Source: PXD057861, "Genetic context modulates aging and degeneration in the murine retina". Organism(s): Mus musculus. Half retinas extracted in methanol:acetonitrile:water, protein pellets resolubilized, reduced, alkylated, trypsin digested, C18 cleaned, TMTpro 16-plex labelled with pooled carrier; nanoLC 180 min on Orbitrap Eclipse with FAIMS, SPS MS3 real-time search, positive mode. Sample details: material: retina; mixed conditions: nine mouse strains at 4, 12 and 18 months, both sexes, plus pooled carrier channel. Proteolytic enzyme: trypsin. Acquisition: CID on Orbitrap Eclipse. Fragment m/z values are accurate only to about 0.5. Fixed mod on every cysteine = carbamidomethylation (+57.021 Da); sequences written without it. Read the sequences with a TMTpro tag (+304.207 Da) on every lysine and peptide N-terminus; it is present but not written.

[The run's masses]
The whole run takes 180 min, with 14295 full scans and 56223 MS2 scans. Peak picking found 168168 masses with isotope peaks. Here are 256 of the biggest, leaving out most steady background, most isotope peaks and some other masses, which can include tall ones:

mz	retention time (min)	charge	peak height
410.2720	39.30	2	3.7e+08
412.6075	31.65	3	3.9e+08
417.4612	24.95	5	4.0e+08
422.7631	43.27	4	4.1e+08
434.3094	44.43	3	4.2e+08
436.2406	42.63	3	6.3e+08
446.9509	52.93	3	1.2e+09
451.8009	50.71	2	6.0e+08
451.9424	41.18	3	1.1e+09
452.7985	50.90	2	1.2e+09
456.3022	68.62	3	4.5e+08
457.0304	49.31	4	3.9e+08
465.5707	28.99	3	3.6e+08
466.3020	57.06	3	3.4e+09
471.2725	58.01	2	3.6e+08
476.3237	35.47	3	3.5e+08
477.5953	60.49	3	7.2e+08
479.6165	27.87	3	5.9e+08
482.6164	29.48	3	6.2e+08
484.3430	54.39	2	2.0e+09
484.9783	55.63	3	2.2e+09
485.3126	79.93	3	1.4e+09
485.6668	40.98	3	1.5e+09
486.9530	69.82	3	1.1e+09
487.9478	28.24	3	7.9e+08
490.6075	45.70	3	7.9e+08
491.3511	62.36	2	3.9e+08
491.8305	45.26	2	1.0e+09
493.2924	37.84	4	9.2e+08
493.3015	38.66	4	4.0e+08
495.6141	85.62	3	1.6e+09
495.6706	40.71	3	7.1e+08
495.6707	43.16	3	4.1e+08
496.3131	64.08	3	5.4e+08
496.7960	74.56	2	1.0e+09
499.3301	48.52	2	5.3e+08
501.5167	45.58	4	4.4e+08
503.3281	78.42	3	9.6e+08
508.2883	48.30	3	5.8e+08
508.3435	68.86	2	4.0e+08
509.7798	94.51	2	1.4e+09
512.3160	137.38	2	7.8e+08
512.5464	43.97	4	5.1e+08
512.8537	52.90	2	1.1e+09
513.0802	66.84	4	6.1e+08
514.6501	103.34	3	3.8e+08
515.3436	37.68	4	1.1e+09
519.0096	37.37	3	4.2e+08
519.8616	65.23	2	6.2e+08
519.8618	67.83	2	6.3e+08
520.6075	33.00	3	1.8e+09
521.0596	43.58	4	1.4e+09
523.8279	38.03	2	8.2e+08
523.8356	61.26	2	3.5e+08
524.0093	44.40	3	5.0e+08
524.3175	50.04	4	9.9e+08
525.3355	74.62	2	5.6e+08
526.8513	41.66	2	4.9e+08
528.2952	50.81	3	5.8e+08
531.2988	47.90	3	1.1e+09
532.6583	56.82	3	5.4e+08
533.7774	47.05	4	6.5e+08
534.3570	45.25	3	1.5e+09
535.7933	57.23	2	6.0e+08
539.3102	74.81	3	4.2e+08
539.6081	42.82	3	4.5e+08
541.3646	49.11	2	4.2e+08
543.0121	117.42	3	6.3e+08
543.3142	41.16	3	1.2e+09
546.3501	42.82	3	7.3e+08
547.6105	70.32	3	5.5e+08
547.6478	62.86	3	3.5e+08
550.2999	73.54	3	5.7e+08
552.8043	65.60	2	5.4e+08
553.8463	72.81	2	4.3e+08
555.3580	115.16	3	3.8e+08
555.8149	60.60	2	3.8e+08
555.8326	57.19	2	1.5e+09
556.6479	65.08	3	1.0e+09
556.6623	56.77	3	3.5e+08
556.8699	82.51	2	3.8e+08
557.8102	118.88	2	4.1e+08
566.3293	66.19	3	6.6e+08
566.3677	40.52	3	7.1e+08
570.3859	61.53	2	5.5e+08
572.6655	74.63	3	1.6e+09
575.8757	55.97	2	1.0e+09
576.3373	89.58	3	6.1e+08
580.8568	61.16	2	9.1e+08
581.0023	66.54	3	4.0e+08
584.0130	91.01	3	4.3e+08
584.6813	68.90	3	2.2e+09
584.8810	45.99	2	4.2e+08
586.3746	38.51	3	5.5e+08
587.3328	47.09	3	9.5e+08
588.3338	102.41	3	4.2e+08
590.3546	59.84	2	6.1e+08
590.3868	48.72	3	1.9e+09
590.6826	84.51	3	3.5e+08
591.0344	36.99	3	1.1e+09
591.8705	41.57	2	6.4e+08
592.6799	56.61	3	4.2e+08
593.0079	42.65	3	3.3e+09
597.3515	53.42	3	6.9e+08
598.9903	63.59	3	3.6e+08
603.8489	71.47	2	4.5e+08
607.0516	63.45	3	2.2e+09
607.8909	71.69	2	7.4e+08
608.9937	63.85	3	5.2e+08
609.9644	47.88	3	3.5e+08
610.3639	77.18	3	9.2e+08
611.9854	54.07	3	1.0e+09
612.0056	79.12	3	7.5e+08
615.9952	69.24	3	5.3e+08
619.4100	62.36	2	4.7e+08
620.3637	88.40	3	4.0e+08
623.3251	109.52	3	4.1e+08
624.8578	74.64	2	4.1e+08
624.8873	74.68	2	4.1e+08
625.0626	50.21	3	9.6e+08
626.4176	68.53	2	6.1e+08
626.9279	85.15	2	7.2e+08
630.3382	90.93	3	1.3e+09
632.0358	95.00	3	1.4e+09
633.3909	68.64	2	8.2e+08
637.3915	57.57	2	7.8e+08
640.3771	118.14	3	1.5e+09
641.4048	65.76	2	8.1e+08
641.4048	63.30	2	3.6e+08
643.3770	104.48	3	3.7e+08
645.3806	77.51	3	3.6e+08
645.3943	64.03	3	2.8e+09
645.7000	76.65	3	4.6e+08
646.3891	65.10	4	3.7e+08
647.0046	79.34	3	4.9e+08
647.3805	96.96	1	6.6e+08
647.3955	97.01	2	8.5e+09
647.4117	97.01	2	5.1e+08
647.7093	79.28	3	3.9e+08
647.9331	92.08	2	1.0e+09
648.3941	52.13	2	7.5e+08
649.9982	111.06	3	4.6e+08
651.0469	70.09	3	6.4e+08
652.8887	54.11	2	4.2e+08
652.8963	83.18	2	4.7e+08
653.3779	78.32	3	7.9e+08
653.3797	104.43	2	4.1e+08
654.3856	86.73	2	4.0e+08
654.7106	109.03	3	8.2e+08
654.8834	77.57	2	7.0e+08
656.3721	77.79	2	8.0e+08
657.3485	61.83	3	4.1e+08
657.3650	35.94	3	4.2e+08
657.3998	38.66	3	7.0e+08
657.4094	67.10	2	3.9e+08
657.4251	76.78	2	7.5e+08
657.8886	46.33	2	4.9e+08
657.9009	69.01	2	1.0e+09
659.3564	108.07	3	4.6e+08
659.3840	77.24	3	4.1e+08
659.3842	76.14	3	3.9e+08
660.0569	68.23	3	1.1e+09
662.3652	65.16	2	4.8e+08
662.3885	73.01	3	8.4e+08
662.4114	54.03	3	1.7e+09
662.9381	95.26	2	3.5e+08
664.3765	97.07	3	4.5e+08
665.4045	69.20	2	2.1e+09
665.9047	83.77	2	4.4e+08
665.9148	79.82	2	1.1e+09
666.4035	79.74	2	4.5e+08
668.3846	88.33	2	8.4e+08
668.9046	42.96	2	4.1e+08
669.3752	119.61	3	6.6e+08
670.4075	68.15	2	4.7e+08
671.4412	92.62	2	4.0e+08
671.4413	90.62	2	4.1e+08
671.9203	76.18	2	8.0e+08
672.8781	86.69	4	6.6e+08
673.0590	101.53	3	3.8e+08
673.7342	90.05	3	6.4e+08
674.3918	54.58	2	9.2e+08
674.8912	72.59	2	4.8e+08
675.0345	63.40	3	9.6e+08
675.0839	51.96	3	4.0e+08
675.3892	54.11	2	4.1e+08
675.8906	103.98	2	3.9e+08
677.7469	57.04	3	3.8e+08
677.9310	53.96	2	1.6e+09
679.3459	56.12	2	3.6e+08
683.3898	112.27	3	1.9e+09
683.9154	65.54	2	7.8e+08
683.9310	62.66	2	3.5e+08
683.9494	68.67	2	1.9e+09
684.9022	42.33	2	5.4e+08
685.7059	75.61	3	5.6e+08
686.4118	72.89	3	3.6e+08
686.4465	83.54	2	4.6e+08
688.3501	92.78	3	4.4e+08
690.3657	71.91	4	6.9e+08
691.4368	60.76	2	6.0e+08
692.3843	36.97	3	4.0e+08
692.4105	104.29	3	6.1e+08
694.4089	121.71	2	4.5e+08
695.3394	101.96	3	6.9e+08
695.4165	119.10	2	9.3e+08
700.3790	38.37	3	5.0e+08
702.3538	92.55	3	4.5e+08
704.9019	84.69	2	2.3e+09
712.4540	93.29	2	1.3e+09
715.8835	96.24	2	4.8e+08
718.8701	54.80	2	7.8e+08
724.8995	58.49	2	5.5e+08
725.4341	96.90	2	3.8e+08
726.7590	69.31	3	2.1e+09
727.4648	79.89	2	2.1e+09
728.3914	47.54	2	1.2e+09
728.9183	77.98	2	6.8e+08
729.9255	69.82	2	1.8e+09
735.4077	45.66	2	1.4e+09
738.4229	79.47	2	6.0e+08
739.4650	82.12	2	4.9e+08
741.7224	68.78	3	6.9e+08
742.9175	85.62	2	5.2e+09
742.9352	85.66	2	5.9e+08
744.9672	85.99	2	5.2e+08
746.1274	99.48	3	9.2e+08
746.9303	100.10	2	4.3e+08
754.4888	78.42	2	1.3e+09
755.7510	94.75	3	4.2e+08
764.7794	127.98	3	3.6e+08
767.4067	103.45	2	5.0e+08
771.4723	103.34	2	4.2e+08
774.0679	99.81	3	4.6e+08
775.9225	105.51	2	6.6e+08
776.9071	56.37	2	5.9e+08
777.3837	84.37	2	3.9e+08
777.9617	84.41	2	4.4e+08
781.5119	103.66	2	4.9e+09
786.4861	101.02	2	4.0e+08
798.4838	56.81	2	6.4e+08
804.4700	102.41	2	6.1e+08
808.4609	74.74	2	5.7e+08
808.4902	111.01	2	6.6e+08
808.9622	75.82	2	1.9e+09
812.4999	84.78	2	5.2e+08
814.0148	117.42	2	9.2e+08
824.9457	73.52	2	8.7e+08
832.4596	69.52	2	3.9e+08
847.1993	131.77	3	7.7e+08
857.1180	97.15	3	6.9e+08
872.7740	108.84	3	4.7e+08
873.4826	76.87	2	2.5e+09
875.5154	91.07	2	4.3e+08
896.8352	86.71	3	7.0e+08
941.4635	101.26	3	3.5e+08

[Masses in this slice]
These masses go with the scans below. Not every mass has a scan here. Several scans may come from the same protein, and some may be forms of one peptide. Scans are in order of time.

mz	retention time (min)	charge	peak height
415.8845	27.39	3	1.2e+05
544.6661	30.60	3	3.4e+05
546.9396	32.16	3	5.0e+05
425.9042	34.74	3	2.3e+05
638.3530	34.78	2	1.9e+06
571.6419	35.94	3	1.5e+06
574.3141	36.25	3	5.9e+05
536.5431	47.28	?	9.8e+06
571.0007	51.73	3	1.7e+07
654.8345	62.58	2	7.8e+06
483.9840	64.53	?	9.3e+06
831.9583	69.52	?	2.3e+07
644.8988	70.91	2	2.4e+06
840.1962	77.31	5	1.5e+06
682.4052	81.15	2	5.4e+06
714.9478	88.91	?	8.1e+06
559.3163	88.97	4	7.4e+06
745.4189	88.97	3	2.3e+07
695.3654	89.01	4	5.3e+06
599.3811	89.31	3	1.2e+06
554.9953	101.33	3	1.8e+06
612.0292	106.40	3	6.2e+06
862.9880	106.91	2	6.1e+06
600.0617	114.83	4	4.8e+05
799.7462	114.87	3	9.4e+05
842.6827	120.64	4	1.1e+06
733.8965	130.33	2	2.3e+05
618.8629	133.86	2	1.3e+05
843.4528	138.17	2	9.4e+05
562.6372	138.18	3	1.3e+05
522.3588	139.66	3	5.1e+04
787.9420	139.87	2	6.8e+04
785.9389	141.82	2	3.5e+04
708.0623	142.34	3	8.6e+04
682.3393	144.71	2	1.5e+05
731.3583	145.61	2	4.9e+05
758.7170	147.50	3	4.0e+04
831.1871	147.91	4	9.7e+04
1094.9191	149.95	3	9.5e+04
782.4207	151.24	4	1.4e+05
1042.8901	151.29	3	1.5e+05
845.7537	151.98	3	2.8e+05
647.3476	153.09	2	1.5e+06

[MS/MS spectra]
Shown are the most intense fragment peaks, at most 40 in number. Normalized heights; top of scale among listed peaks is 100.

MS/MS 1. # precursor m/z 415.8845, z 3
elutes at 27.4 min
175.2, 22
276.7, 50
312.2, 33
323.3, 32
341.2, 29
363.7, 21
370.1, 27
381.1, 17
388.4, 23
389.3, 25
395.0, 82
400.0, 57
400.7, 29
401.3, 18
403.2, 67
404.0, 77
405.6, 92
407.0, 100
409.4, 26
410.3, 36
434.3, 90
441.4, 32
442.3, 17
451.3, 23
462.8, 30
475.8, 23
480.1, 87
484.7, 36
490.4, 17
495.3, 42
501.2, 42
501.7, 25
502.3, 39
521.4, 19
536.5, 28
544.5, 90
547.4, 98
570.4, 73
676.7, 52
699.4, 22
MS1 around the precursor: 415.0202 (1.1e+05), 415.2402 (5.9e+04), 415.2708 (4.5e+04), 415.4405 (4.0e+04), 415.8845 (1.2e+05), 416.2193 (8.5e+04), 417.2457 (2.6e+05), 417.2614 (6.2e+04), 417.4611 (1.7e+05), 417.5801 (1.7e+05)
Matched peaks:
- 175.2: y1
- 312.2: y2
- 441.4: y3
- 570.4: y4
- 699.4: y5
- 407.0: y6++
- 434.3: b1
- 547.4: b2
- 676.7: b3
- 403.2: b4++
- 536.5: b6++
- 410.3: precursor-H2O+++
Best candidate: ELEEEHR
Conf.: 99%
Protein: Matrix-remodeling-associated protein 7 (Mxra7, Q9CZH7)

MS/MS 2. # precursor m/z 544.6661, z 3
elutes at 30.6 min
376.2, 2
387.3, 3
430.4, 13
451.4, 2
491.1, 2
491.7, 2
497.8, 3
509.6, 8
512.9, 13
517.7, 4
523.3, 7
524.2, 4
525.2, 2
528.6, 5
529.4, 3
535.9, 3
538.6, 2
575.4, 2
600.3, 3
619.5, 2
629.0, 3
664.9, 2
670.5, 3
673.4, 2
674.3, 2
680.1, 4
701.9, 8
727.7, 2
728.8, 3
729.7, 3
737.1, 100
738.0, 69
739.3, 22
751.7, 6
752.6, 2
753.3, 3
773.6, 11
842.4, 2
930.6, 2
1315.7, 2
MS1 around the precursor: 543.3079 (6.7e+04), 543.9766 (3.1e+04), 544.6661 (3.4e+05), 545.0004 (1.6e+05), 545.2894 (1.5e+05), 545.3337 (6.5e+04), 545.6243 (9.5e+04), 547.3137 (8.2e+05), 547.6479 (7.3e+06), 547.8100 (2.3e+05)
Matched peaks:
- 451.4: y1
- 773.6: y5
- 387.3: y5++
- 629.0: y10++
- 376.2: b1
- 575.4: b3
- 430.4: b6++
Best candidate: AAQAGRPGPAK
Conf.: 90%
Protein: Serine/threonine-protein kinase VRK1 (Vrk1, Q80X41)

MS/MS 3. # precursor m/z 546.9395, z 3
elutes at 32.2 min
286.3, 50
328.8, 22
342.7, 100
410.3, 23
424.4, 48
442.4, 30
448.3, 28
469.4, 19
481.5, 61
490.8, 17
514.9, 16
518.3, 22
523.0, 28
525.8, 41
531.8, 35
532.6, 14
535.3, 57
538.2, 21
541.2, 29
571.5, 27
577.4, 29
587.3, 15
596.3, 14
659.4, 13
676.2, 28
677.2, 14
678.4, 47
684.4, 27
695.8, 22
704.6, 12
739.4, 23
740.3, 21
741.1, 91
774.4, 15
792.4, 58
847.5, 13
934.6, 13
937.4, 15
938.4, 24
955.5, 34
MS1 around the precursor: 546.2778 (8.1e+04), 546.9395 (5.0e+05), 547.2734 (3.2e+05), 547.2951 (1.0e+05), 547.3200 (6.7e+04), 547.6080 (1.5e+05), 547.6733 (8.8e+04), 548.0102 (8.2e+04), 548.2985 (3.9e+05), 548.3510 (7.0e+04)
Matched peaks:
- 448.3: y4
- 577.4: y5
- 678.4: y6
- 792.4: y7
- 955.5: y8
- 442.4: b1
- 571.5: b2
- 286.3: b2++
- 684.4: b3
- 342.7: b3++
- 847.5: b4
- 424.4: b4++
- 481.5: b5++
- 531.8: b6++
- 596.3: b7++
- 704.6: b9++
- 774.4: y7-H2O
- 938.4: y8-NH3
- 469.4: y8-H2O++
- 523.0: b6-H2O++
- 587.3: b7-H2O++
- 541.2: precursor-H2O+++
Best candidate: HELYNTESEGR
Conf.: 99%
Protein: Nicotinamide/nicotinic acid mononucleotide adenylyltransferase 1 (Nmnat1, Q9EPA7)

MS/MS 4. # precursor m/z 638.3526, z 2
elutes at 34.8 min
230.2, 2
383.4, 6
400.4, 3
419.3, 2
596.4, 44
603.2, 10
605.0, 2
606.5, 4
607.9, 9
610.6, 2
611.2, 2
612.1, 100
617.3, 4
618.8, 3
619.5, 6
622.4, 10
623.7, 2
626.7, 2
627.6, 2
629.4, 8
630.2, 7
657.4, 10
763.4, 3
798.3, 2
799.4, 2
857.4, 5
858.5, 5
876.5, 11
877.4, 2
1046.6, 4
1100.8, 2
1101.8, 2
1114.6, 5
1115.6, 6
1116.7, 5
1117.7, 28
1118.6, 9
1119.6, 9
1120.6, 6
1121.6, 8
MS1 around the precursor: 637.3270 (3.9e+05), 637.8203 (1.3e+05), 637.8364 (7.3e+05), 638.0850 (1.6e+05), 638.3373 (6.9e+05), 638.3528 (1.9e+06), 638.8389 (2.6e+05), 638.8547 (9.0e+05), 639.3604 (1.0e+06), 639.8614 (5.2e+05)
Matched peaks:
- 400.4: y3
- 657.4: y6
- 857.4: y8
- 419.3: b1
- 619.5: b3
- 763.4: b5
- 876.5: b6
- 383.4: y3-NH3
- 858.5: b6-H2O
- 629.4: precursor-H2O++
- 877.4: b6 isotope
Best candidate: NAEGSLPQR
Conf.: 90%
Protein: Guanylate cyclase soluble subunit alpha-1 (Gucy1a1, Q9ERL9)

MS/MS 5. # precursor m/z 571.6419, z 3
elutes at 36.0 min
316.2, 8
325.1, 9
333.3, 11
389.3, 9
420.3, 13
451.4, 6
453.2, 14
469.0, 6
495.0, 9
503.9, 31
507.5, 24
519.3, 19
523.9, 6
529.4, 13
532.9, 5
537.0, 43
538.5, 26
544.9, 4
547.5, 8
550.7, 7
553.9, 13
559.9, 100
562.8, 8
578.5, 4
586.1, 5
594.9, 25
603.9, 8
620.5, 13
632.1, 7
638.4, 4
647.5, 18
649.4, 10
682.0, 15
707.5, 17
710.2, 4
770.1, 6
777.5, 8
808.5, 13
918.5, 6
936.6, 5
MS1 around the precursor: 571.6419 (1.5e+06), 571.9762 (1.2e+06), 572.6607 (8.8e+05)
Matched peaks:
- 333.3: y3
- 420.3: y4
- 620.5: y6
- 707.5: y7
- 808.5: y8
- 936.6: y9
- 469.0: y9++
- 532.9: y10++
- 578.5: b3
- 649.4: b4
- 777.5: b5
- 389.3: b5++
- 503.9: b7++
- 547.5: b8++
- 603.9: b9++
- 647.5: b10++
- 770.1: b13++
- 316.2: y3-NH3
- 918.5: y9-H2O
- 523.9: y10-H2O++
- 495.0: b7-H2O++
- 538.5: b8-H2O++
- 594.9: b9-H2O++
- 638.4: b10-H2O++
- 682.0: b11-H2O++
Best candidate: ATTAQQTSLSSGTR
Conf.: 99%
Protein: SURP and G-patch domain-containing protein 2 (Sugp2, Q8CH09)

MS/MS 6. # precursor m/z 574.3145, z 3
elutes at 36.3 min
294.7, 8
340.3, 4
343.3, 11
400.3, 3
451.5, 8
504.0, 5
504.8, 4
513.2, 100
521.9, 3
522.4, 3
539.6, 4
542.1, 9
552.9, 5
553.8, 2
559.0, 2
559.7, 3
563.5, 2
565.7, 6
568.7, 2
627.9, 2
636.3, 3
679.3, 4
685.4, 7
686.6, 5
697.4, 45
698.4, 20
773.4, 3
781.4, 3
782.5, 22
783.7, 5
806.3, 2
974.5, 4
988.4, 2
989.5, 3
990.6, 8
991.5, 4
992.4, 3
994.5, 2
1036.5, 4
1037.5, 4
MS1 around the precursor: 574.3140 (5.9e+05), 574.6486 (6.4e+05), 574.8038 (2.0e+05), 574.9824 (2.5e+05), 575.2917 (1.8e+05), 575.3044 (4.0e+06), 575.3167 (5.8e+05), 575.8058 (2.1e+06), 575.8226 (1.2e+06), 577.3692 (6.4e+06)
Matched peaks:
- 451.5: y1
- 685.4: y3
- 343.3: y3++
- 513.2: y6++
- 697.4: b4
- 1036.5: b7
- 782.5: y4-NH3
- 698.4: b4 isotope
Best candidate: YGGDPQNPHK
Conf.: 80%
Alternatives: anything else (20%)
Protein: Large ribosomal subunit protein uL30m (Mrpl30, Q9D7N6), if the peptide is right

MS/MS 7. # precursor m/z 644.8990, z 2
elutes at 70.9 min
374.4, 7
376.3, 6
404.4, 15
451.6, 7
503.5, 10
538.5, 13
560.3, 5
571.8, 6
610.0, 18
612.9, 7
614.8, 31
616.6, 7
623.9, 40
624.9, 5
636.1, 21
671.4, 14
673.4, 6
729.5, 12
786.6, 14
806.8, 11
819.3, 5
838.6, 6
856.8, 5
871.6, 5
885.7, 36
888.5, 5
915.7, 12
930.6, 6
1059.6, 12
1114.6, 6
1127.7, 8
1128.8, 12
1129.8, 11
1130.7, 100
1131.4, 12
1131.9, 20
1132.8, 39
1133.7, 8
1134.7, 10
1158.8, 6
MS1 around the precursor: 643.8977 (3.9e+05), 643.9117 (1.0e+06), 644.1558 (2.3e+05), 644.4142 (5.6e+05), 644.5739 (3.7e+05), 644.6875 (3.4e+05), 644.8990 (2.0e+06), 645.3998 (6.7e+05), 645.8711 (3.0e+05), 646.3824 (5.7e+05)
Matched peaks:
- 374.4: y3
- 560.3: y5
- 673.4: y6
- 885.7: y8
- 404.4: b1
- 503.5: b2
- 616.6: b3
- 729.5: b4
- 915.7: b6
- 376.3: a1
- 786.6: y7 or b5
- 636.1: precursor-H2O++
Best candidate: VVLIGEQAR
Conf.: 99%
Protein: Guanylate cyclase soluble subunit alpha-1 (Gucy1a1, Q9ERL9)

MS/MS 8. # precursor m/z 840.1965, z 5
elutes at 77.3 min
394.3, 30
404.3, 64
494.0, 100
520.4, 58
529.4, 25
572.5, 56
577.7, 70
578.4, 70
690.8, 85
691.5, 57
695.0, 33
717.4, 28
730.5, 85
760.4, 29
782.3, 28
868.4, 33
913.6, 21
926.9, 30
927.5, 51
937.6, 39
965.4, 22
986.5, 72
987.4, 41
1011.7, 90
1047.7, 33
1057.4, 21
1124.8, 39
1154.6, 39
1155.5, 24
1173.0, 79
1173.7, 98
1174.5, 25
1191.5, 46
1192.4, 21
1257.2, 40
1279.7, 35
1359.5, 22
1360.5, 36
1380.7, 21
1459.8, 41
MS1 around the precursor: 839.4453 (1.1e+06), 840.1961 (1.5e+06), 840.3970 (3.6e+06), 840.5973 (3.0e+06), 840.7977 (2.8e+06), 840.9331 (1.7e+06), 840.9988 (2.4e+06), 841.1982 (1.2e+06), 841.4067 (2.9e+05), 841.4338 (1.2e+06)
Matched peaks:
- 760.4: y7
- 986.5: y9
- 1057.4: y10
- 1154.6: y11
- 1380.7: y13
- 1011.7: y19++
- 1124.8: y21++
- 1173.0: y22++
- 1257.2: y24++
- 404.3: b1
- 572.5: b3
- 1459.8: b12
- 494.0: y9++ or b7++
- 529.4: y10++ or b8++
- 987.4: y9 isotope
- 1155.5: y11 isotope
Best candidate: VPAPESTASDEAPGAPAPPEPPESCAPEPAPEGPSQSER
Conf.: 90%
Protein: Matrix-remodeling-associated protein 7 (Mxra7, Q9CZH7)

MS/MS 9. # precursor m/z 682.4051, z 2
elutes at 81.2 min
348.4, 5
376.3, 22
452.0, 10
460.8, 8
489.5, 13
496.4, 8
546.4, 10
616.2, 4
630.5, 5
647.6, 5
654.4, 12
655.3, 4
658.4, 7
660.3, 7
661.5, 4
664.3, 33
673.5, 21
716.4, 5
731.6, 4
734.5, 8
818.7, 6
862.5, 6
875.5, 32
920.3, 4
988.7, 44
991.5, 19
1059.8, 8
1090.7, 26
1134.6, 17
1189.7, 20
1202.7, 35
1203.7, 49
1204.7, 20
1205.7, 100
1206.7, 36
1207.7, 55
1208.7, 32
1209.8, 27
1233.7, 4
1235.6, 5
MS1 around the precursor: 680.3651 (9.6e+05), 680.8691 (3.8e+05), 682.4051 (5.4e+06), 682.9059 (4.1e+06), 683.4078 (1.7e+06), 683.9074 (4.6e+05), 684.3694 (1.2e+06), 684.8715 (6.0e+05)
Matched peaks:
- 630.5: y5
- 731.6: y6
- 875.5: y8
- 988.7: y9
- 376.3: b1
- 489.5: b2
- 546.4: b3
- 734.5: b5
- 991.5: b7
- 1090.7: b8
- 1189.7: b9
- 716.4: b5-H2O
- 348.4: a1
- 673.5: precursor-H2O++
Best candidate: ALGSTWAVVR
Conf.: 99%
Protein: Ceramide synthase (Tlcd3b, Q7TNV1)

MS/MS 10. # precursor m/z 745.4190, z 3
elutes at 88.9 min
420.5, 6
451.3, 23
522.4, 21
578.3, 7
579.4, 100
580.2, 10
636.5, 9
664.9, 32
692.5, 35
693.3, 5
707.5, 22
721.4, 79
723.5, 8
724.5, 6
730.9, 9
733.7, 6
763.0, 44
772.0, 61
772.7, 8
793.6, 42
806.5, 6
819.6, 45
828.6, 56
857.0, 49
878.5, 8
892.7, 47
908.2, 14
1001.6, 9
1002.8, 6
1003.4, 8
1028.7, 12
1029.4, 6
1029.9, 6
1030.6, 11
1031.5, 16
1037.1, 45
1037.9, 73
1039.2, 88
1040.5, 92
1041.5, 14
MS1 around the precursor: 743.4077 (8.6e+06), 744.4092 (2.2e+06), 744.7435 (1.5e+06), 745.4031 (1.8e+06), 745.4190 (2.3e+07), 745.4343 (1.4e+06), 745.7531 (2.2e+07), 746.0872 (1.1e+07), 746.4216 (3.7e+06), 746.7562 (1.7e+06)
Matched peaks:
- 451.3: y1
- 522.4: y2
- 579.4: y3
- 692.5: y4
- 793.6: y5
- 908.2: y14++
- 636.5: b8++
- 664.9: b9++
- 721.4: b10++
- 772.0: b11++
- 828.6: b12++
- 857.0: b13++
- 892.7: b14++
- 763.0: b11-H2O++
- 819.6: b12-H2O++
- 1028.7: a6
- 580.2: y3 isotope
Best candidate: DREGFFTNGLTLGAK
Conf.: 99%
Protein: Profilin-2 (Pfn2, Q9JJV2)

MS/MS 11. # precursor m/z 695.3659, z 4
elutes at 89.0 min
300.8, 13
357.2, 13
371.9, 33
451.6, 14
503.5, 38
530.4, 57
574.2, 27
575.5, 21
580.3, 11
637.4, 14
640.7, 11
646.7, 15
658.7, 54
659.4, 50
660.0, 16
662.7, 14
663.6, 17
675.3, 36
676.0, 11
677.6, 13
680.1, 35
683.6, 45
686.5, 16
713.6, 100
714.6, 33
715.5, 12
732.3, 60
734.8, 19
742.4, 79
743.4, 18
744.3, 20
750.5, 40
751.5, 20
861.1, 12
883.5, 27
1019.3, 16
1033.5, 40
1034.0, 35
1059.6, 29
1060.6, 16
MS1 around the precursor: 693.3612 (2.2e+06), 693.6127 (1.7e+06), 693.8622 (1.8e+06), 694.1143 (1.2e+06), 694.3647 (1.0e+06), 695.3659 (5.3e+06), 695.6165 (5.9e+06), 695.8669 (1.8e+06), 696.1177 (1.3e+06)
Matched peaks:
- 742.4: y7
- 371.9: y7++
- 1059.6: y10
- 530.4: y10++
- 658.7: y13++
- 744.3: y15++
- 1033.5: y22++
- 503.5: b2
- 300.8: b3++
- 713.6: b4
- 883.5: b6
- 732.3: b13++
- 1019.3: b19++
- 714.6: b4 isotope
- 743.4: y7 isotope
- 1060.6: y10 isotope
Best candidate: VVPLP[+15.9949]GPP[+15.9949]GAAGLP[+15.9949]GSP[+15.9949]GFP[+15.9949]GPQGDR
Conf.: 35%
Alternatives: anything else (65%)
Protein: Collagen alpha-1(IV) chain (Col4a1, P02463), if the peptide is right

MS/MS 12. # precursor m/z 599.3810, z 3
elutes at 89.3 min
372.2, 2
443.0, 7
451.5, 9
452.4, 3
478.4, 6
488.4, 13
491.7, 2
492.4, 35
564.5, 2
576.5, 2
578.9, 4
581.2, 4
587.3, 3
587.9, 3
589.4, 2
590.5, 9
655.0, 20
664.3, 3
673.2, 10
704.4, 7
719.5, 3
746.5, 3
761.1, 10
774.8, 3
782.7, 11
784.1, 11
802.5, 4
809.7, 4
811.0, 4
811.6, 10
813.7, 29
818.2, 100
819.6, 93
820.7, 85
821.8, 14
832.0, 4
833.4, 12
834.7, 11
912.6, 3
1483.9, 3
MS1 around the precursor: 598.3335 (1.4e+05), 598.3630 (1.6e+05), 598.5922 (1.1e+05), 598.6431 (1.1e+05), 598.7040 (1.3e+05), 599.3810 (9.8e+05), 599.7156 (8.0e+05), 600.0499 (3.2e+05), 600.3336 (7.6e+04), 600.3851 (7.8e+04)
Matched peaks:
- 488.4: y4
- 813.7: y7
- 912.6: y8
- 673.2: y9++
- 492.4: b3++
- 590.5: b5++
- 655.0: b6++
- 704.4: b7++
- 761.1: b8++
- 811.6: b9++
- 372.2: y3-NH3
- 802.5: b9-H2O++
Best candidate: FKVPVEVLTR
Conf.: 99%
Protein: Cone cGMP-specific 3',5'-cyclic phosphodiesterase subunit alpha' (Pde6c, Q91ZQ1)

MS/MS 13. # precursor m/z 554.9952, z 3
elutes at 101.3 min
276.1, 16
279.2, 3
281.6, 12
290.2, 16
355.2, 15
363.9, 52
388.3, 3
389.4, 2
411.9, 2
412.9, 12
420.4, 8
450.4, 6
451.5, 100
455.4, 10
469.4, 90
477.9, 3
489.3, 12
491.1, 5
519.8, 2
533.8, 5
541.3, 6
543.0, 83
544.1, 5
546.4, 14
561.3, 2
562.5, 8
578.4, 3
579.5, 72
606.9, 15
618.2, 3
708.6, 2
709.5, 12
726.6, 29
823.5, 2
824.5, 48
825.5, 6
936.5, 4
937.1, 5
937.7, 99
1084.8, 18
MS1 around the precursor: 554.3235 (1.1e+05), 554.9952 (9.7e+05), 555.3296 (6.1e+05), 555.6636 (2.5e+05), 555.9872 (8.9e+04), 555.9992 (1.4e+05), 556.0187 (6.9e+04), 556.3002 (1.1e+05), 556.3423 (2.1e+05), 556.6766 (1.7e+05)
Matched peaks:
- 451.5: y1
- 579.5: y2
- 290.2: y2++
- 726.6: y3
- 363.9: y3++
- 420.4: y4++
- 477.9: y5++
- 546.4: b2
- 709.5: b3
- 824.5: b4
- 412.9: b4++
- 937.7: b5
- 469.4: b5++
- 1084.8: b6
- 543.0: b6++
- 562.5: y2-NH3
- 708.6: y3-H2O
- 533.8: b6-H2O++
- 606.9: b7++ or y7-H2O++
- 825.5: b4 isotope
Best candidate: QIYDIFQK
Conf.: 99%
Protein: Eukaryotic initiation factor 4A-I (Eif4a1, P60843)

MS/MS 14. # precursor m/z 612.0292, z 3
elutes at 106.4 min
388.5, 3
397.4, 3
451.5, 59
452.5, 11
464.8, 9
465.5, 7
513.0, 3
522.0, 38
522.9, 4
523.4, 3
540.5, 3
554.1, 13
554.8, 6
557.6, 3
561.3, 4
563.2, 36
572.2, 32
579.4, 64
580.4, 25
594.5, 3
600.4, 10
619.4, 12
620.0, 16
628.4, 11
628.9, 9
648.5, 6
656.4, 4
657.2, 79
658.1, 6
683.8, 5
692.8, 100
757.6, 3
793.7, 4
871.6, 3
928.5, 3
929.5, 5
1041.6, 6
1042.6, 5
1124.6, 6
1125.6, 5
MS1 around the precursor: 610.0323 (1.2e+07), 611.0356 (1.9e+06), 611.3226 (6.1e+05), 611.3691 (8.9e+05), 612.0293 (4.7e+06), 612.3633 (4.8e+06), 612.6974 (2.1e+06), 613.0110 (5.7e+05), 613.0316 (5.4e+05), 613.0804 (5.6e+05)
Compared with scan 10, the neutral mass is about 400.17 Da lighter. Recurring here: scan 10's y1, y3 and y5. Shifted by that mass, divided by the ion's charge: scan 10's b9++ to 464.8 (b6++ here), b11++ to 572.2 (b8++ here), b13++ to 657.2 (b10++ here), b14++ to 692.8 (b11++ here).
Matched peaks:
- 451.5: y1
- 579.4: y3
- 793.7: y5
- 397.4: y5++
- 656.4: b3
- 757.6: b4
- 871.6: b5
- 928.5: b6
- 464.8: b6++
- 1041.6: b7
- 572.2: b8++
- 657.2: b10++
- 692.8: b11++
- 561.3: y3-H2O
- 1124.6: b8-H2O
- 563.2: b8-H2O++
- 619.4: b9-H2O++
- 628.4: b9++ or a3
- 452.5: y1 isotope
- 580.4: y3 isotope
- 1042.6: b7 isotope
Best candidate: GFFTNGLTLGAK
Conf.: 99%
Protein: Profilin-2 (Pfn2, Q9JJV2)

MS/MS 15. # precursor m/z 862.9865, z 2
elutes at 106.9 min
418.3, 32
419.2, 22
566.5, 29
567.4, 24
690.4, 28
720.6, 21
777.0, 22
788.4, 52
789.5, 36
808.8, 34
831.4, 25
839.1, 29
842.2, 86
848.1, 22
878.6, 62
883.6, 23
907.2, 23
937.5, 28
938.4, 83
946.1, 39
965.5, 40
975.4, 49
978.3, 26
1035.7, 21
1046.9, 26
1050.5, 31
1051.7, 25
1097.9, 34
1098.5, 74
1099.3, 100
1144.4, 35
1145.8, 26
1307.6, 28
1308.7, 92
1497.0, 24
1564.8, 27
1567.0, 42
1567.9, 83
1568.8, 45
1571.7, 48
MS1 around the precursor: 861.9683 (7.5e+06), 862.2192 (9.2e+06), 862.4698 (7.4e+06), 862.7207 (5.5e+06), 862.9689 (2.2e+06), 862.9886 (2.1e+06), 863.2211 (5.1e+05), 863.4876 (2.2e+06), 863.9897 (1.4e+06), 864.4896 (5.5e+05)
Matched peaks:
- 788.4: y7
- 1144.4: y11
- 1307.6: y12
- 418.3: b1
- 937.5: b6
- 1050.5: b7
- 1051.7: b7 isotope
Best candidate: LYGLGELPQGFAR
Conf.: 65%
Alternatives: anything else (35%)
Protein: Rab GDP dissociation inhibitor alpha (Gdi1, P50396) (or a close relative), if the peptide is right

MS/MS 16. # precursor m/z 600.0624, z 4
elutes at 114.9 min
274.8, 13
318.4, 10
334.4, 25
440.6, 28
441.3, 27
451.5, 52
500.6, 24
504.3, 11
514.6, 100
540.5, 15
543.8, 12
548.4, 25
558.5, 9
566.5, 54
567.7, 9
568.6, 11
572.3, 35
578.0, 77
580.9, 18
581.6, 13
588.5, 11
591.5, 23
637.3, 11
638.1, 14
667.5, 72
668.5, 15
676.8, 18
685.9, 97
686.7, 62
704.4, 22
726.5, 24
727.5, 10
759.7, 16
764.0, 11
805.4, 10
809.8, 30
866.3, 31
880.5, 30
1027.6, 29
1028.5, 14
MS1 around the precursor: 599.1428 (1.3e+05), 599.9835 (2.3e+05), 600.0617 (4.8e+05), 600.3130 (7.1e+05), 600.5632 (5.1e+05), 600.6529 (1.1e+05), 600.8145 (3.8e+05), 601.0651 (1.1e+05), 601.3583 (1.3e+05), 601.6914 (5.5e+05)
Matched peaks:
- 451.5: y1
- 566.5: y2
- 667.5: y3
- 334.4: y3++
- 580.9: y7++
- 637.3: y8++
- 685.9: y9++
- 759.7: y10++
- 726.5: b3
- 880.5: b5
- 1027.6: b6
- 809.8: b11++
- 866.3: b12++
- 548.4: y2-H2O
- 805.4: b4-H2O
- 668.5: y3 isotope
- 727.5: b3 isotope
- 1028.5: b6 isotope
Best candidate: FCNPGFPIGCYITDK
Conf.: 99%
Protein: Transmembrane 9 superfamily member 2 (Tm9sf2, P58021)

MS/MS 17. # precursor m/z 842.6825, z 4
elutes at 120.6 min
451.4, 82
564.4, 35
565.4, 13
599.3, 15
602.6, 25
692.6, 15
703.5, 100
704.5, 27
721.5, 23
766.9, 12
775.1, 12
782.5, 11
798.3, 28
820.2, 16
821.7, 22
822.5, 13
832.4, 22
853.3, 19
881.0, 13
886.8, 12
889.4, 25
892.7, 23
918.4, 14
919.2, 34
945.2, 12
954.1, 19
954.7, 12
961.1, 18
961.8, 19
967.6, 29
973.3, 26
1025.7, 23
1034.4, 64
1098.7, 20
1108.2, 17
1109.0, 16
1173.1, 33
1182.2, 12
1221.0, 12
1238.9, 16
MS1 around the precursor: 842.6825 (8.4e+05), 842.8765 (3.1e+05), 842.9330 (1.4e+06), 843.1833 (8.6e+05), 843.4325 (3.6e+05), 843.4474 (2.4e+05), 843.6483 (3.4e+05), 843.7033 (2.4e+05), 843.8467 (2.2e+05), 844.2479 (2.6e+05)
Matched peaks:
- 451.4: y1
- 564.4: y2
- 692.6: y3
- 821.7: y4
- 892.7: y5
- 775.1: y11++
- 954.1: y15++
- 1034.4: y16++
- 1098.7: y17++
- 1221.0: y19++
- 602.6: b3
- 703.5: b4
- 853.3: b13++
- 961.1: b15++
- 1182.2: b19++
- 1238.9: b20++
- 1173.1: b19-H2O++ or b8
- 565.4: y2 isotope
- 704.5: b4 isotope
Best candidate: ALLTPQDEECADGDTEVDVIAEQLK
Conf.: 99%
Protein: DmX-like protein 2 (Dmxl2, Q8BPN8)

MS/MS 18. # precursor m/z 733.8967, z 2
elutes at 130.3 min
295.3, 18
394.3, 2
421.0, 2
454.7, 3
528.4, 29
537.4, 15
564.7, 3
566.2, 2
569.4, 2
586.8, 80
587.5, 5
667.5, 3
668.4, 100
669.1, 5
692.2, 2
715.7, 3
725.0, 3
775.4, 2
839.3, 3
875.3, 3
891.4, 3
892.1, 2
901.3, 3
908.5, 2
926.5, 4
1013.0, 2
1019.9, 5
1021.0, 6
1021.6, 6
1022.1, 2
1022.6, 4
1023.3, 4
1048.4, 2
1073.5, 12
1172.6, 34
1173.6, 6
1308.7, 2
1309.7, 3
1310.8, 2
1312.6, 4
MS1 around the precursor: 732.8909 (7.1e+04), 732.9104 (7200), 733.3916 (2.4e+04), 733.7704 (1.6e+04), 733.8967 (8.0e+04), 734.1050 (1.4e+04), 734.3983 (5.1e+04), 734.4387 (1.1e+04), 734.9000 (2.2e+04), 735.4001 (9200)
Matched peaks:
- 295.3: y2
- 394.3: y3
- 775.4: y6
- 692.2: b4
- 839.3: b5
- 926.5: b6
- 1073.5: b7
- 1172.6: b8
- 908.5: b6-H2O
- 537.4: y9-H2O++ or b7++
- 725.0: precursor-H2O++
- 1173.6: b8 isotope
Best candidate: ASTQFSFVYL
Conf.: 99%
Protein: DmX-like protein 2 (Dmxl2, Q8BPN8)

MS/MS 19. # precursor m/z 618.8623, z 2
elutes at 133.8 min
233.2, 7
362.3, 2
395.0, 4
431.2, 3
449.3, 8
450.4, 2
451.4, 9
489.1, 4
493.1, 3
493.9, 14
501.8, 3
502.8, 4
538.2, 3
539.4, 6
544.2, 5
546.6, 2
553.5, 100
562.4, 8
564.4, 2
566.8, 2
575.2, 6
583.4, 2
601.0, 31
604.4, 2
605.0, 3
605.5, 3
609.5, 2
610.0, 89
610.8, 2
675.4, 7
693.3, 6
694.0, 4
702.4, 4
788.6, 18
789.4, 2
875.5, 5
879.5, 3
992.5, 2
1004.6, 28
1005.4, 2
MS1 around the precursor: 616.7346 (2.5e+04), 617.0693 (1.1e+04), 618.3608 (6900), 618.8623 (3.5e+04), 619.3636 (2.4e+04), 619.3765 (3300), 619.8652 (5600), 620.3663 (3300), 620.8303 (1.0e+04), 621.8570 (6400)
Matched peaks:
- 233.2: y2
- 362.3: y3
- 449.3: y4
- 562.4: y5
- 675.4: b3
- 788.6: b4
- 875.5: b5
- 1004.6: b6
- 431.2: y4-H2O
- 610.0: precursor-H2O++
- 450.4: y4 isotope
- 789.4: b4 isotope
Best candidate: IAWISETL
Conf.: 99%
Protein: ATP-binding cassette sub-family E member 1 (Abce1, P61222)

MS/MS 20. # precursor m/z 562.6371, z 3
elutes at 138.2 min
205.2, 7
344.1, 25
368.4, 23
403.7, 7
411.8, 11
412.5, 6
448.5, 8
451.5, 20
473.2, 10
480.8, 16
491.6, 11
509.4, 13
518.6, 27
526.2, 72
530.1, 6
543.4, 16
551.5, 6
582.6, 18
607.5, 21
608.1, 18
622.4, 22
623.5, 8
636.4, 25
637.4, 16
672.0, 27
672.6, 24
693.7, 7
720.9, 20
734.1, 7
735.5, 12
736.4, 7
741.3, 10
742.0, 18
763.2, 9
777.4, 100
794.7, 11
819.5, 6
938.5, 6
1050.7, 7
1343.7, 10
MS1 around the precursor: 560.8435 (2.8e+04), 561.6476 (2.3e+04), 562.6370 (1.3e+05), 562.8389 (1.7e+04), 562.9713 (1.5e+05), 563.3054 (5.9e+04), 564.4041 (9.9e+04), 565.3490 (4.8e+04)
Matched peaks:
- 344.1: y3
- 473.2: y4
- 636.4: y5
- 551.5: b2
- 622.4: b3
- 735.5: b4
- 368.4: b4++
- 411.8: b5++
- 1050.7: b7
- 526.2: b7++
- 607.5: b8++
- 672.0: b9++
- 777.4: b11++
- 623.5: b3 isotope
- 736.4: b4 isotope
Best candidate: FVAISDLYEPID
Conf.: 90%
Protein: Rab GDP dissociation inhibitor alpha (Gdi1, P50396)

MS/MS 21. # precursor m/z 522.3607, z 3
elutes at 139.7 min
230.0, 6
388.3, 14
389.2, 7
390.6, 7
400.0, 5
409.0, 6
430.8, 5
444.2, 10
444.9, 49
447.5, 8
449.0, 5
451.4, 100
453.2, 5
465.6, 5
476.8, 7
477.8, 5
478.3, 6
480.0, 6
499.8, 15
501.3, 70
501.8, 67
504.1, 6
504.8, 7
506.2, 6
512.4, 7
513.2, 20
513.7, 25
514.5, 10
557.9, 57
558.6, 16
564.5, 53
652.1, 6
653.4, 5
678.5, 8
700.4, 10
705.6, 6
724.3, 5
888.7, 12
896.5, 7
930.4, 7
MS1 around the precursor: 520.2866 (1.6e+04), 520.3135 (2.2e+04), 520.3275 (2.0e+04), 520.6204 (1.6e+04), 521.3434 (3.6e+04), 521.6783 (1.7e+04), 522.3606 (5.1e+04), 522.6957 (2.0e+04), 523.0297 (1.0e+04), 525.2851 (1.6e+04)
Matched peaks:
- 451.4: y1
- 564.5: y2
- 678.5: b3
- 388.3: b4++
- 888.7: b5
- 501.8: b6++
- 557.9: b7++
Best candidate: LFLPLILK
Conf.: 98%
Protein: Glucoside xylosyltransferase 1 (Gxylt1, Q3UHH8)

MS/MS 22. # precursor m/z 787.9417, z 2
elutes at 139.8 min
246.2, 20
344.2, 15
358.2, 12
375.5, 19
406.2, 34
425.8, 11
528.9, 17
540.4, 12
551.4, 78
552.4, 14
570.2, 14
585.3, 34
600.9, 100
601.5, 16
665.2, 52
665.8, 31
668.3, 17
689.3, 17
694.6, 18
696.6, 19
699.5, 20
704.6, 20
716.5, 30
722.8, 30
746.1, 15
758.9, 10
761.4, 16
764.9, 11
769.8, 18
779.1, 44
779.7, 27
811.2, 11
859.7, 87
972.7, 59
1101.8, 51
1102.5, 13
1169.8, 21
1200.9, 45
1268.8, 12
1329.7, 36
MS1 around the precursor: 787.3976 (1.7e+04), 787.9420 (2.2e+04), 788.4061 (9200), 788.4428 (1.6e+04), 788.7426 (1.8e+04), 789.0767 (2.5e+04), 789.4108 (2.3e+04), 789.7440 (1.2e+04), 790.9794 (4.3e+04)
Matched peaks:
- 246.2: y2
- 375.5: y3
- 716.5: y6
- 1169.8: y10
- 406.2: b1
- 689.3: b3
- 859.7: b5
- 972.7: b6
- 1101.8: b7
- 1200.9: b8
- 1329.7: b9
- 358.2: y3-NH3
- 699.5: y6-NH3
- 779.1: precursor-H2O++
Best candidate: TPWGIIEVENL
Conf.: 99%
Protein: Neuronal-specific septin-3 (Septin3, Q9Z1S5)

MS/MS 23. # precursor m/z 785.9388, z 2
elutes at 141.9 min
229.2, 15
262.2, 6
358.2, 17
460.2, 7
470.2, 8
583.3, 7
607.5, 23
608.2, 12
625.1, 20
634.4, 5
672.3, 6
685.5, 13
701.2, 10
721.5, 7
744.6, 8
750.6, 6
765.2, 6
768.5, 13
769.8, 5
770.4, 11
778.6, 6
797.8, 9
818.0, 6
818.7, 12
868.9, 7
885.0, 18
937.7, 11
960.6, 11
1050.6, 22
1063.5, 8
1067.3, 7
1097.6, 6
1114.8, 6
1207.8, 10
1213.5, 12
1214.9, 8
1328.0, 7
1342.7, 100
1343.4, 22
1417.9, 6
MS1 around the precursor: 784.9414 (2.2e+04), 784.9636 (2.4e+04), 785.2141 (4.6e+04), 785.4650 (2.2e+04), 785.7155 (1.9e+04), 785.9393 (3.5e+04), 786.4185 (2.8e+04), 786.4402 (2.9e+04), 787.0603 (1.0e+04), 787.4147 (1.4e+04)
Compared with scan 20, this peptide measures about 115.03 Da lighter. Shared peaks include that scan's b7. Moved by the same mass: that scan's y3 to 229.2 (y2 here), y4 to 358.2 (y3 here).
Matched peaks:
- 229.2: y2
- 358.2: y3
- 634.4: y5
- 937.7: b6
- 1050.6: b7
- 1342.7: b9
Best candidate: FVAISDLYEPI
Conf.: 65%
Alternatives: anything else (35%)
Protein: Rab GDP dissociation inhibitor alpha (Gdi1, P50396), if the peptide is right

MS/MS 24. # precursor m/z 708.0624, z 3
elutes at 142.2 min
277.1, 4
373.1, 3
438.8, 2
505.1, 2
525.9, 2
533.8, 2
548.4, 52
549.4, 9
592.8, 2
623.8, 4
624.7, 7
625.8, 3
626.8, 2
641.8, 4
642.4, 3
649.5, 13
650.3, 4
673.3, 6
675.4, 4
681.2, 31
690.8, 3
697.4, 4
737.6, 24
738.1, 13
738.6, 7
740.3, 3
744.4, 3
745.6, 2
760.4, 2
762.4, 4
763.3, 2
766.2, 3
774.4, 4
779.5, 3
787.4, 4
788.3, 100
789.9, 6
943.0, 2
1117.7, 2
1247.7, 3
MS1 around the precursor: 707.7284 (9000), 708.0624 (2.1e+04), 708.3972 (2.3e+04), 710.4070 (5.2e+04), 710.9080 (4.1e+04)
Matched peaks:
- 548.4: y2
- 649.5: y3
- 762.4: y4
- 1247.7: b7
- 681.2: b8++
- 737.6: b9++
- 788.3: b10++
- 650.3: y3 isotope
- 763.3: y4 isotope
Best candidate: NFEEFFEILTPK
Conf.: 90%
Protein: Guanylate cyclase soluble subunit alpha-1 (Gucy1a1, Q9ERL9)

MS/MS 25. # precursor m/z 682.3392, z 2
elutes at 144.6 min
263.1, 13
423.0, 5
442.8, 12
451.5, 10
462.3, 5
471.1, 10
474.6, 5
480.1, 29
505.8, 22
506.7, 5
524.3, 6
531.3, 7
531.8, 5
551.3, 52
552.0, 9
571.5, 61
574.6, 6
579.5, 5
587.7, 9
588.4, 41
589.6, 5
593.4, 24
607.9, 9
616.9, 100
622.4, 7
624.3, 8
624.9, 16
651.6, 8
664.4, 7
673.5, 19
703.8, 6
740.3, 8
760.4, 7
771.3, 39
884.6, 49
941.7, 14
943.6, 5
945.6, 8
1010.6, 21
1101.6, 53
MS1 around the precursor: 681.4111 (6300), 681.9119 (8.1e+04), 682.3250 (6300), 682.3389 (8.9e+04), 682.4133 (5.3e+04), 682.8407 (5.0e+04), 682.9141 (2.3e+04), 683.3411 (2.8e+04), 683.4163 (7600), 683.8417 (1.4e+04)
Matched peaks:
- 263.1: y2
- 423.0: y3
- 480.1: y4
- 593.4: y5
- 740.3: y6
- 624.3: b3
- 771.3: b4
- 884.6: b5
- 941.7: b6
- 1101.6: b7
- 673.5: precursor-H2O++
Best candidate: GDFFLGCML
Conf.: 99%
Protein: Ceramide synthase (Tlcd3b, Q7TNV1)

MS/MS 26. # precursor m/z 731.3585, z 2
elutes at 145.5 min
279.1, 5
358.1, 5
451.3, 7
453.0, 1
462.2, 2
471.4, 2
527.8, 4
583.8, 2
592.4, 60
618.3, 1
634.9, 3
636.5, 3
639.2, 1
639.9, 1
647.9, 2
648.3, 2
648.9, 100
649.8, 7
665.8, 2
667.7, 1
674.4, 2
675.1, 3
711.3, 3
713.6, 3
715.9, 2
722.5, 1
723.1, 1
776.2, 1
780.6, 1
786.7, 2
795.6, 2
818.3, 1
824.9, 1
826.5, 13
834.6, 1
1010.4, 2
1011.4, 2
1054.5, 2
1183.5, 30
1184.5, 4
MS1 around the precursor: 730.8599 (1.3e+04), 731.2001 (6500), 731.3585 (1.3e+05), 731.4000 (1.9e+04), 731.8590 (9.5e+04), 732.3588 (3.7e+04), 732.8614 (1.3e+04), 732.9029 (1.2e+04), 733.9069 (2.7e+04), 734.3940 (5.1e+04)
Matched peaks:
- 279.1: y2
- 711.3: b3
- 826.5: b4
- 1054.5: b6
- 1183.5: b7
- 1184.5: b7 isotope
Best candidate: FMQDPMEIF
Conf.: 99%
Protein: Spliceosome RNA helicase Ddx39b (Ddx39b, Q9Z1N5)

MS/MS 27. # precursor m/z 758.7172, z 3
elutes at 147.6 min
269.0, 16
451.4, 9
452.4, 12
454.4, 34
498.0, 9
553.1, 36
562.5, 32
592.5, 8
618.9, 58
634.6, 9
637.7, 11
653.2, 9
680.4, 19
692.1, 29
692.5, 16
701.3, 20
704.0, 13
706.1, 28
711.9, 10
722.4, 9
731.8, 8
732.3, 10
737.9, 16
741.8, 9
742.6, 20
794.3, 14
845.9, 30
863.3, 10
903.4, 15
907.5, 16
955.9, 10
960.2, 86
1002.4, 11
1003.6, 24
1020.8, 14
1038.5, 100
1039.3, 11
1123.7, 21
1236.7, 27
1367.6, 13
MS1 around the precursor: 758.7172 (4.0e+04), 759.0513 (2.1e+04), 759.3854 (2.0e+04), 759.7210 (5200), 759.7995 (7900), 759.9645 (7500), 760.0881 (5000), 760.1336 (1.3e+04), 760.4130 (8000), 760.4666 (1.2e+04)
Matched peaks:
- 1038.5: y9
- 1367.6: y12
- 452.4: b1
- 680.4: b3
- 794.3: b4
- 907.5: b5
- 454.4: b5++
- 498.0: b6++
- 1123.7: b7
- 562.5: b7++
- 1236.7: b8
- 618.9: b8++
- 845.9: b12++
- 903.4: b13++
- 960.2: b14++
- 1003.6: b15++
- 1039.3: y9 isotope
Best candidate: FEVNISELPDEIDISSY
Conf.: 90%
Protein: Spliceosome RNA helicase Ddx39b (Ddx39b, Q9Z1N5)

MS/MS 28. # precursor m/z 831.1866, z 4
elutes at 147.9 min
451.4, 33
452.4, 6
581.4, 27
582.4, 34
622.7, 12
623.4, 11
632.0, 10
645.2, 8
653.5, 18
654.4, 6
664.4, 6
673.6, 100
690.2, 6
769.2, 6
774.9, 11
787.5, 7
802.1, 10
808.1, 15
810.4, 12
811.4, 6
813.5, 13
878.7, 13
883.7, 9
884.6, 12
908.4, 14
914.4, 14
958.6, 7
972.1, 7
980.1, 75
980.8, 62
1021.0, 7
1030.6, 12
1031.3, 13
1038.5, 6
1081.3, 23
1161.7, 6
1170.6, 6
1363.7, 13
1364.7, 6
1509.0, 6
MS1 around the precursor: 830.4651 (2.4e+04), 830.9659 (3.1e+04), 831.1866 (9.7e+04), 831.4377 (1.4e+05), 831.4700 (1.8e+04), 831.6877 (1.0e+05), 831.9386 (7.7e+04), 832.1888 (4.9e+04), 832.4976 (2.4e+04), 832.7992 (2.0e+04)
Matched peaks:
- 451.4: y1
- 582.4: y2
- 653.5: y3
- 883.7: y5
- 810.4: y12++
- 980.1: y15++
- 1030.6: y16++
- 1081.3: y17++
- 813.5: b4
- 581.4: b7++
- 632.0: b8++
- 1363.7: b9
- 787.5: b11++
- 1170.6: b18++
- 958.6: b5-H2O
- 452.4: y1 isotope
- 654.4: y3 isotope
- 1364.7: b9 isotope
Best candidate: VYMDYNATTPLEPEVIQAVTEAMK
Conf.: 90%
Protein: Selenocysteine lyase (Scly, Q9JLI6)

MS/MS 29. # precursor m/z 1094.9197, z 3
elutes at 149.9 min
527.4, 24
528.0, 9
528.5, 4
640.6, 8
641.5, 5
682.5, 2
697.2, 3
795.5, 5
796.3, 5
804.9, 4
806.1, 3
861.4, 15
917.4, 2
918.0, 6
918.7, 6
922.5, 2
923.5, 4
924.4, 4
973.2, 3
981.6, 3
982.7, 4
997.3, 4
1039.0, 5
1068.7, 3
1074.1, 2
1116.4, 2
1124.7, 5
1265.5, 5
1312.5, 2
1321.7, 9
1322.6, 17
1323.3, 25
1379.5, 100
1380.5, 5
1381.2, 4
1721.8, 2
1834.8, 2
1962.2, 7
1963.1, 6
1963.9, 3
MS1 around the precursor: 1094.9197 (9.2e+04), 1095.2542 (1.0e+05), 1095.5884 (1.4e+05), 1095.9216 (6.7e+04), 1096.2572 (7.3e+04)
Matched peaks:
- 527.4: y6
- 640.6: y7
- 923.5: y10
- 1321.7: y14
- 861.4: b12++
- 1962.2: b14
- 981.6: b14++
- 1116.4: b17++
- 1322.6: b21++
- 1963.1: b14 isotope
Best candidate: QEYVELGDQQLLLQPGDEVAIIPPISGG
Conf.: 60%
Alternatives: anything else (40%)
Protein: Molybdopterin synthase sulfur carrier subunit (Mocs2, Q9Z224), if the peptide is right

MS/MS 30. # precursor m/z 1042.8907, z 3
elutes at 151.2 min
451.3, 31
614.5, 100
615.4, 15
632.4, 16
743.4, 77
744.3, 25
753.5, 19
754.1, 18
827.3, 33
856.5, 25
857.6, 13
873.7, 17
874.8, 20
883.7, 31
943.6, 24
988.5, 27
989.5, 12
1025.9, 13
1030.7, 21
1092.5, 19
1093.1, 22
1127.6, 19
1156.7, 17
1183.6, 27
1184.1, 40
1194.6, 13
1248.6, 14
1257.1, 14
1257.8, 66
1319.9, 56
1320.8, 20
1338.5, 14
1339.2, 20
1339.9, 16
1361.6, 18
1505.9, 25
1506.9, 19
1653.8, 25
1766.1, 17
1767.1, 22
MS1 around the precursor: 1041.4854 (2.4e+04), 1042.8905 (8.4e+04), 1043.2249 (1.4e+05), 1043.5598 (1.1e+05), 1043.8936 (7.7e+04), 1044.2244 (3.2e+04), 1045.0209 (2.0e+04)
Matched peaks:
- 451.3: y1
- 614.5: y2
- 743.4: y3
- 856.5: y4
- 943.6: y5
- 1030.7: y6
- 1361.6: y9
- 1127.6: y16++
- 632.4: b3
- 873.7: b5
- 988.5: b6
- 1156.7: b8
- 1319.9: b9
- 1505.9: b10
- 753.5: b10++
- 827.3: b11++
- 1766.1: b12
- 883.7: b12++
- 1092.5: b16++
- 1257.1: b19++
- 1338.5: b20++
- 874.8: b12-H2O++
- 1184.1: b18-H2O++
- 1248.6: y18++ or b19-H2O++
- 615.4: y2 isotope
- 744.3: y3 isotope
- 857.6: y4 isotope
- 989.5: b6 isotope
- 1320.8: b9 isotope
- 1506.9: b10 isotope
- 1767.1: b12 isotope
Best candidate: TLLLQDPAYWFLSDESSLEYK
Conf.: 99%
Protein: SURP and G-patch domain-containing protein 2 (Sugp2, Q8CH09)

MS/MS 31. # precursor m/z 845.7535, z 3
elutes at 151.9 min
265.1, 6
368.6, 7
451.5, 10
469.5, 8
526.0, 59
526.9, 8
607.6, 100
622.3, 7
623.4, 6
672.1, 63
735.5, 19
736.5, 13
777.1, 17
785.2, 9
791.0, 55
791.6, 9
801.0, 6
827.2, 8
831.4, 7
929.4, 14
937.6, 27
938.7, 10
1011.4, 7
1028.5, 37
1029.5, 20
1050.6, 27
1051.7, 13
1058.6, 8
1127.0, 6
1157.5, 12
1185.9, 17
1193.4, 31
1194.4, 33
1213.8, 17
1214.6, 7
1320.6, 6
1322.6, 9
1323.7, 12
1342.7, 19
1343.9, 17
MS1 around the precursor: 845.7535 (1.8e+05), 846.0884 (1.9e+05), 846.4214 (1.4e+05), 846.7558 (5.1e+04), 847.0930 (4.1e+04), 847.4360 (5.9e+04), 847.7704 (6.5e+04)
Compared with scan 20, the neutral mass is about 849.35 Da heavier. Recurring here: that scan's b3, b4, b7, b7++, b8++, b9++ and b11++. Moved by the same mass: scan 20's y3 to 1193.4 (y11 here), y4 to 1322.6 (y12 here).
Matched peaks:
- 265.1: y2
- 1193.4: y11
- 1322.6: y12
- 622.3: b3
- 735.5: b4
- 937.6: b6
- 1050.6: b7
- 526.0: b7++
- 1213.8: b8
- 607.6: b8++
- 1342.7: b9
- 672.1: b9++
- 777.1: b11++
- 1028.5: b16++
- 1185.9: b19++
- 1127.0: b18-H2O++
- 938.7: b6 isotope
- 1051.7: b7 isotope
- 1214.6: b8 isotope
Best candidate: FVAISDLYEPIDDGSESQVF
Conf.: 90%
Protein: Rab GDP dissociation inhibitor alpha (Gdi1, P50396)

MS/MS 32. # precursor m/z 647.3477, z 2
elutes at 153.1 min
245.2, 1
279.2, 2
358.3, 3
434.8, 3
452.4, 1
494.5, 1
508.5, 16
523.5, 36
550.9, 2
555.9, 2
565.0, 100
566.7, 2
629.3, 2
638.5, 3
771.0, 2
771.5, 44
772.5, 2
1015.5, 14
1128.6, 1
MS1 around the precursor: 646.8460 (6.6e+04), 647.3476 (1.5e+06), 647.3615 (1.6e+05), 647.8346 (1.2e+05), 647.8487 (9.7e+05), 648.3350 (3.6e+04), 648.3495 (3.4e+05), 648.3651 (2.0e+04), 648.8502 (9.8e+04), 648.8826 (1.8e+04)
Matched peaks:
- 279.2: y2
- 523.5: y4
- 452.4: b1
- 771.5: b4
- 1015.5: b6
- 508.5: b6++
- 1128.6: b7
- 638.5: precursor-H2O++
- 772.5: b4 isotope
Best candidate: FSTMPFLF
Conf.: 99%
Protein: Collagen alpha-1(IV) chain (Col4a1, P02463)

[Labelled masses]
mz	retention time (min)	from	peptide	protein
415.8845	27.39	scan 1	ELEEEHR	Mxra7
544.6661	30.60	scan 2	AAQAGRPGPAK	Vrk1
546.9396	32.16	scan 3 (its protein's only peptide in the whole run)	HELYNTESEGR	Nmnat1 (rests on one peptide)
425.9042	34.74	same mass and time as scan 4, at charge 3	NAEGSLPQR	Gucy1a1
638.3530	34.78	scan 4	NAEGSLPQR	Gucy1a1
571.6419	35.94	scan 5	ATTAQQTSLSSGTR	Sugp2
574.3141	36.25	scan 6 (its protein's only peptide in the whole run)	YGGDPQNPHK (uncertain)	Mrpl30, if the peptide is right (rests on one peptide)
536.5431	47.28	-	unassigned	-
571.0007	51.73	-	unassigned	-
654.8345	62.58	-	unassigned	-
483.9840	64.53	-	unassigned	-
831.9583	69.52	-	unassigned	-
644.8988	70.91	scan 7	VVLIGEQAR	Gucy1a1
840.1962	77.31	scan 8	VPAPESTASDEAPGAPAPPEPPESCAPEPAPEGPSQSER	Mxra7
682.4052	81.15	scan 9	ALGSTWAVVR	Tlcd3b
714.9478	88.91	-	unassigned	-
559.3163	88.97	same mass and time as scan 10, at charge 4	DREGFFTNGLTLGAK	Pfn2
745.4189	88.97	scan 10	DREGFFTNGLTLGAK	Pfn2
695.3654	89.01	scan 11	VVPLP[+15.9949]GPP[+15.9949]GAAGLP[+15.9949]GSP[+15.9949]GFP[+15.9949]GPQGDR (only a guess)	Col4a1, if the peptide is right
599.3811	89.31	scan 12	FKVPVEVLTR	Pde6c
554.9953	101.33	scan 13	QIYDIFQK	Eif4a1
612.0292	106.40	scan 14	GFFTNGLTLGAK	Pfn2
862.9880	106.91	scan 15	LYGLGELPQGFAR (uncertain)	Gdi1 (or a close relative), if the peptide is right
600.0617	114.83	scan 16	FCNPGFPIGCYITDK	Tm9sf2
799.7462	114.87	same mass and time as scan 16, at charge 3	FCNPGFPIGCYITDK	Tm9sf2
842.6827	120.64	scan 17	ALLTPQDEECADGDTEVDVIAEQLK	Dmxl2
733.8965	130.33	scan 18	ASTQFSFVYL	Dmxl2
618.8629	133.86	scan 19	IAWISETL	Abce1
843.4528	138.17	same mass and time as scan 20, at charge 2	FVAISDLYEPID	Gdi1
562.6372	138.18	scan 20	FVAISDLYEPID	Gdi1
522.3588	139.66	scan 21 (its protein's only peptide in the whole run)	LFLPLILK	Gxylt1 (rests on one peptide)
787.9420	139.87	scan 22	TPWGIIEVENL	Septin3
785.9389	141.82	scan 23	FVAISDLYEPI (uncertain)	Gdi1, if the peptide is right
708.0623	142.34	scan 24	NFEEFFEILTPK	Gucy1a1
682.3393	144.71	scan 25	GDFFLGCML	Tlcd3b
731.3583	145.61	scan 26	FMQDPMEIF	Ddx39b
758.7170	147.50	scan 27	FEVNISELPDEIDISSY	Ddx39b
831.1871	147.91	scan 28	VYMDYNATTPLEPEVIQAVTEAMK	Scly
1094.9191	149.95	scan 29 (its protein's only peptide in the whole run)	QEYVELGDQQLLLQPGDEVAIIPPISGG (uncertain)	Mocs2, if the peptide is right (rests on one peptide)
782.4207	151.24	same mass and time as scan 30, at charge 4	TLLLQDPAYWFLSDESSLEYK	Sugp2
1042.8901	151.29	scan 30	TLLLQDPAYWFLSDESSLEYK	Sugp2
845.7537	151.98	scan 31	FVAISDLYEPIDDGSESQVF	Gdi1
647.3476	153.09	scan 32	FSTMPFLF	Col4a1

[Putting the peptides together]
- Scans 1 and 8: 2 peptides of Matrix-remodeling-associated protein 7 (Mxra7, Q9CZH7). These scans cover residues 34-72 and 135-141 of its 178 residues.
- Scans 4, 7 and 24: 3 peptides of Guanylate cyclase soluble subunit alpha-1 (Gucy1a1, Q9ERL9). These scans cover residues 54-62, 319-330 and 412-420 of its 691 residues.
- Scans 5 and 30: 2 peptides of SURP and G-patch domain-containing protein 2 (Sugp2, Q8CH09). These scans cover residues 591-611 and 679-692 of its 1067 residues.
- Scans 9 and 25: 2 peptides of Ceramide synthase (Tlcd3b, Q7TNV1). These scans cover residues 114-123 and 155-163 of its 275 residues.
- Scans 10 and 14: 2 peptides of Profilin-2 (Pfn2, Q9JJV2). These scans cover residues 55-69 of its 140 residues.
- Scans 17 and 18: 2 peptides of DmX-like protein 2 (Dmxl2, Q8BPN8). These scans cover residues 220-229 and 2014-2038 of its 3032 residues.
- Scans 20 and 31: 2 peptides of Rab GDP dissociation inhibitor alpha (Gdi1, P50396). These scans cover residues 380-399 of its 447 residues. Scans 15 and 23 may belong here too.
- Scans 26 and 27: 2 peptides of Spliceosome RNA helicase Ddx39b (Ddx39b, Q9Z1N5). These scans cover residues 242-250 and 407-423 of its 428 residues.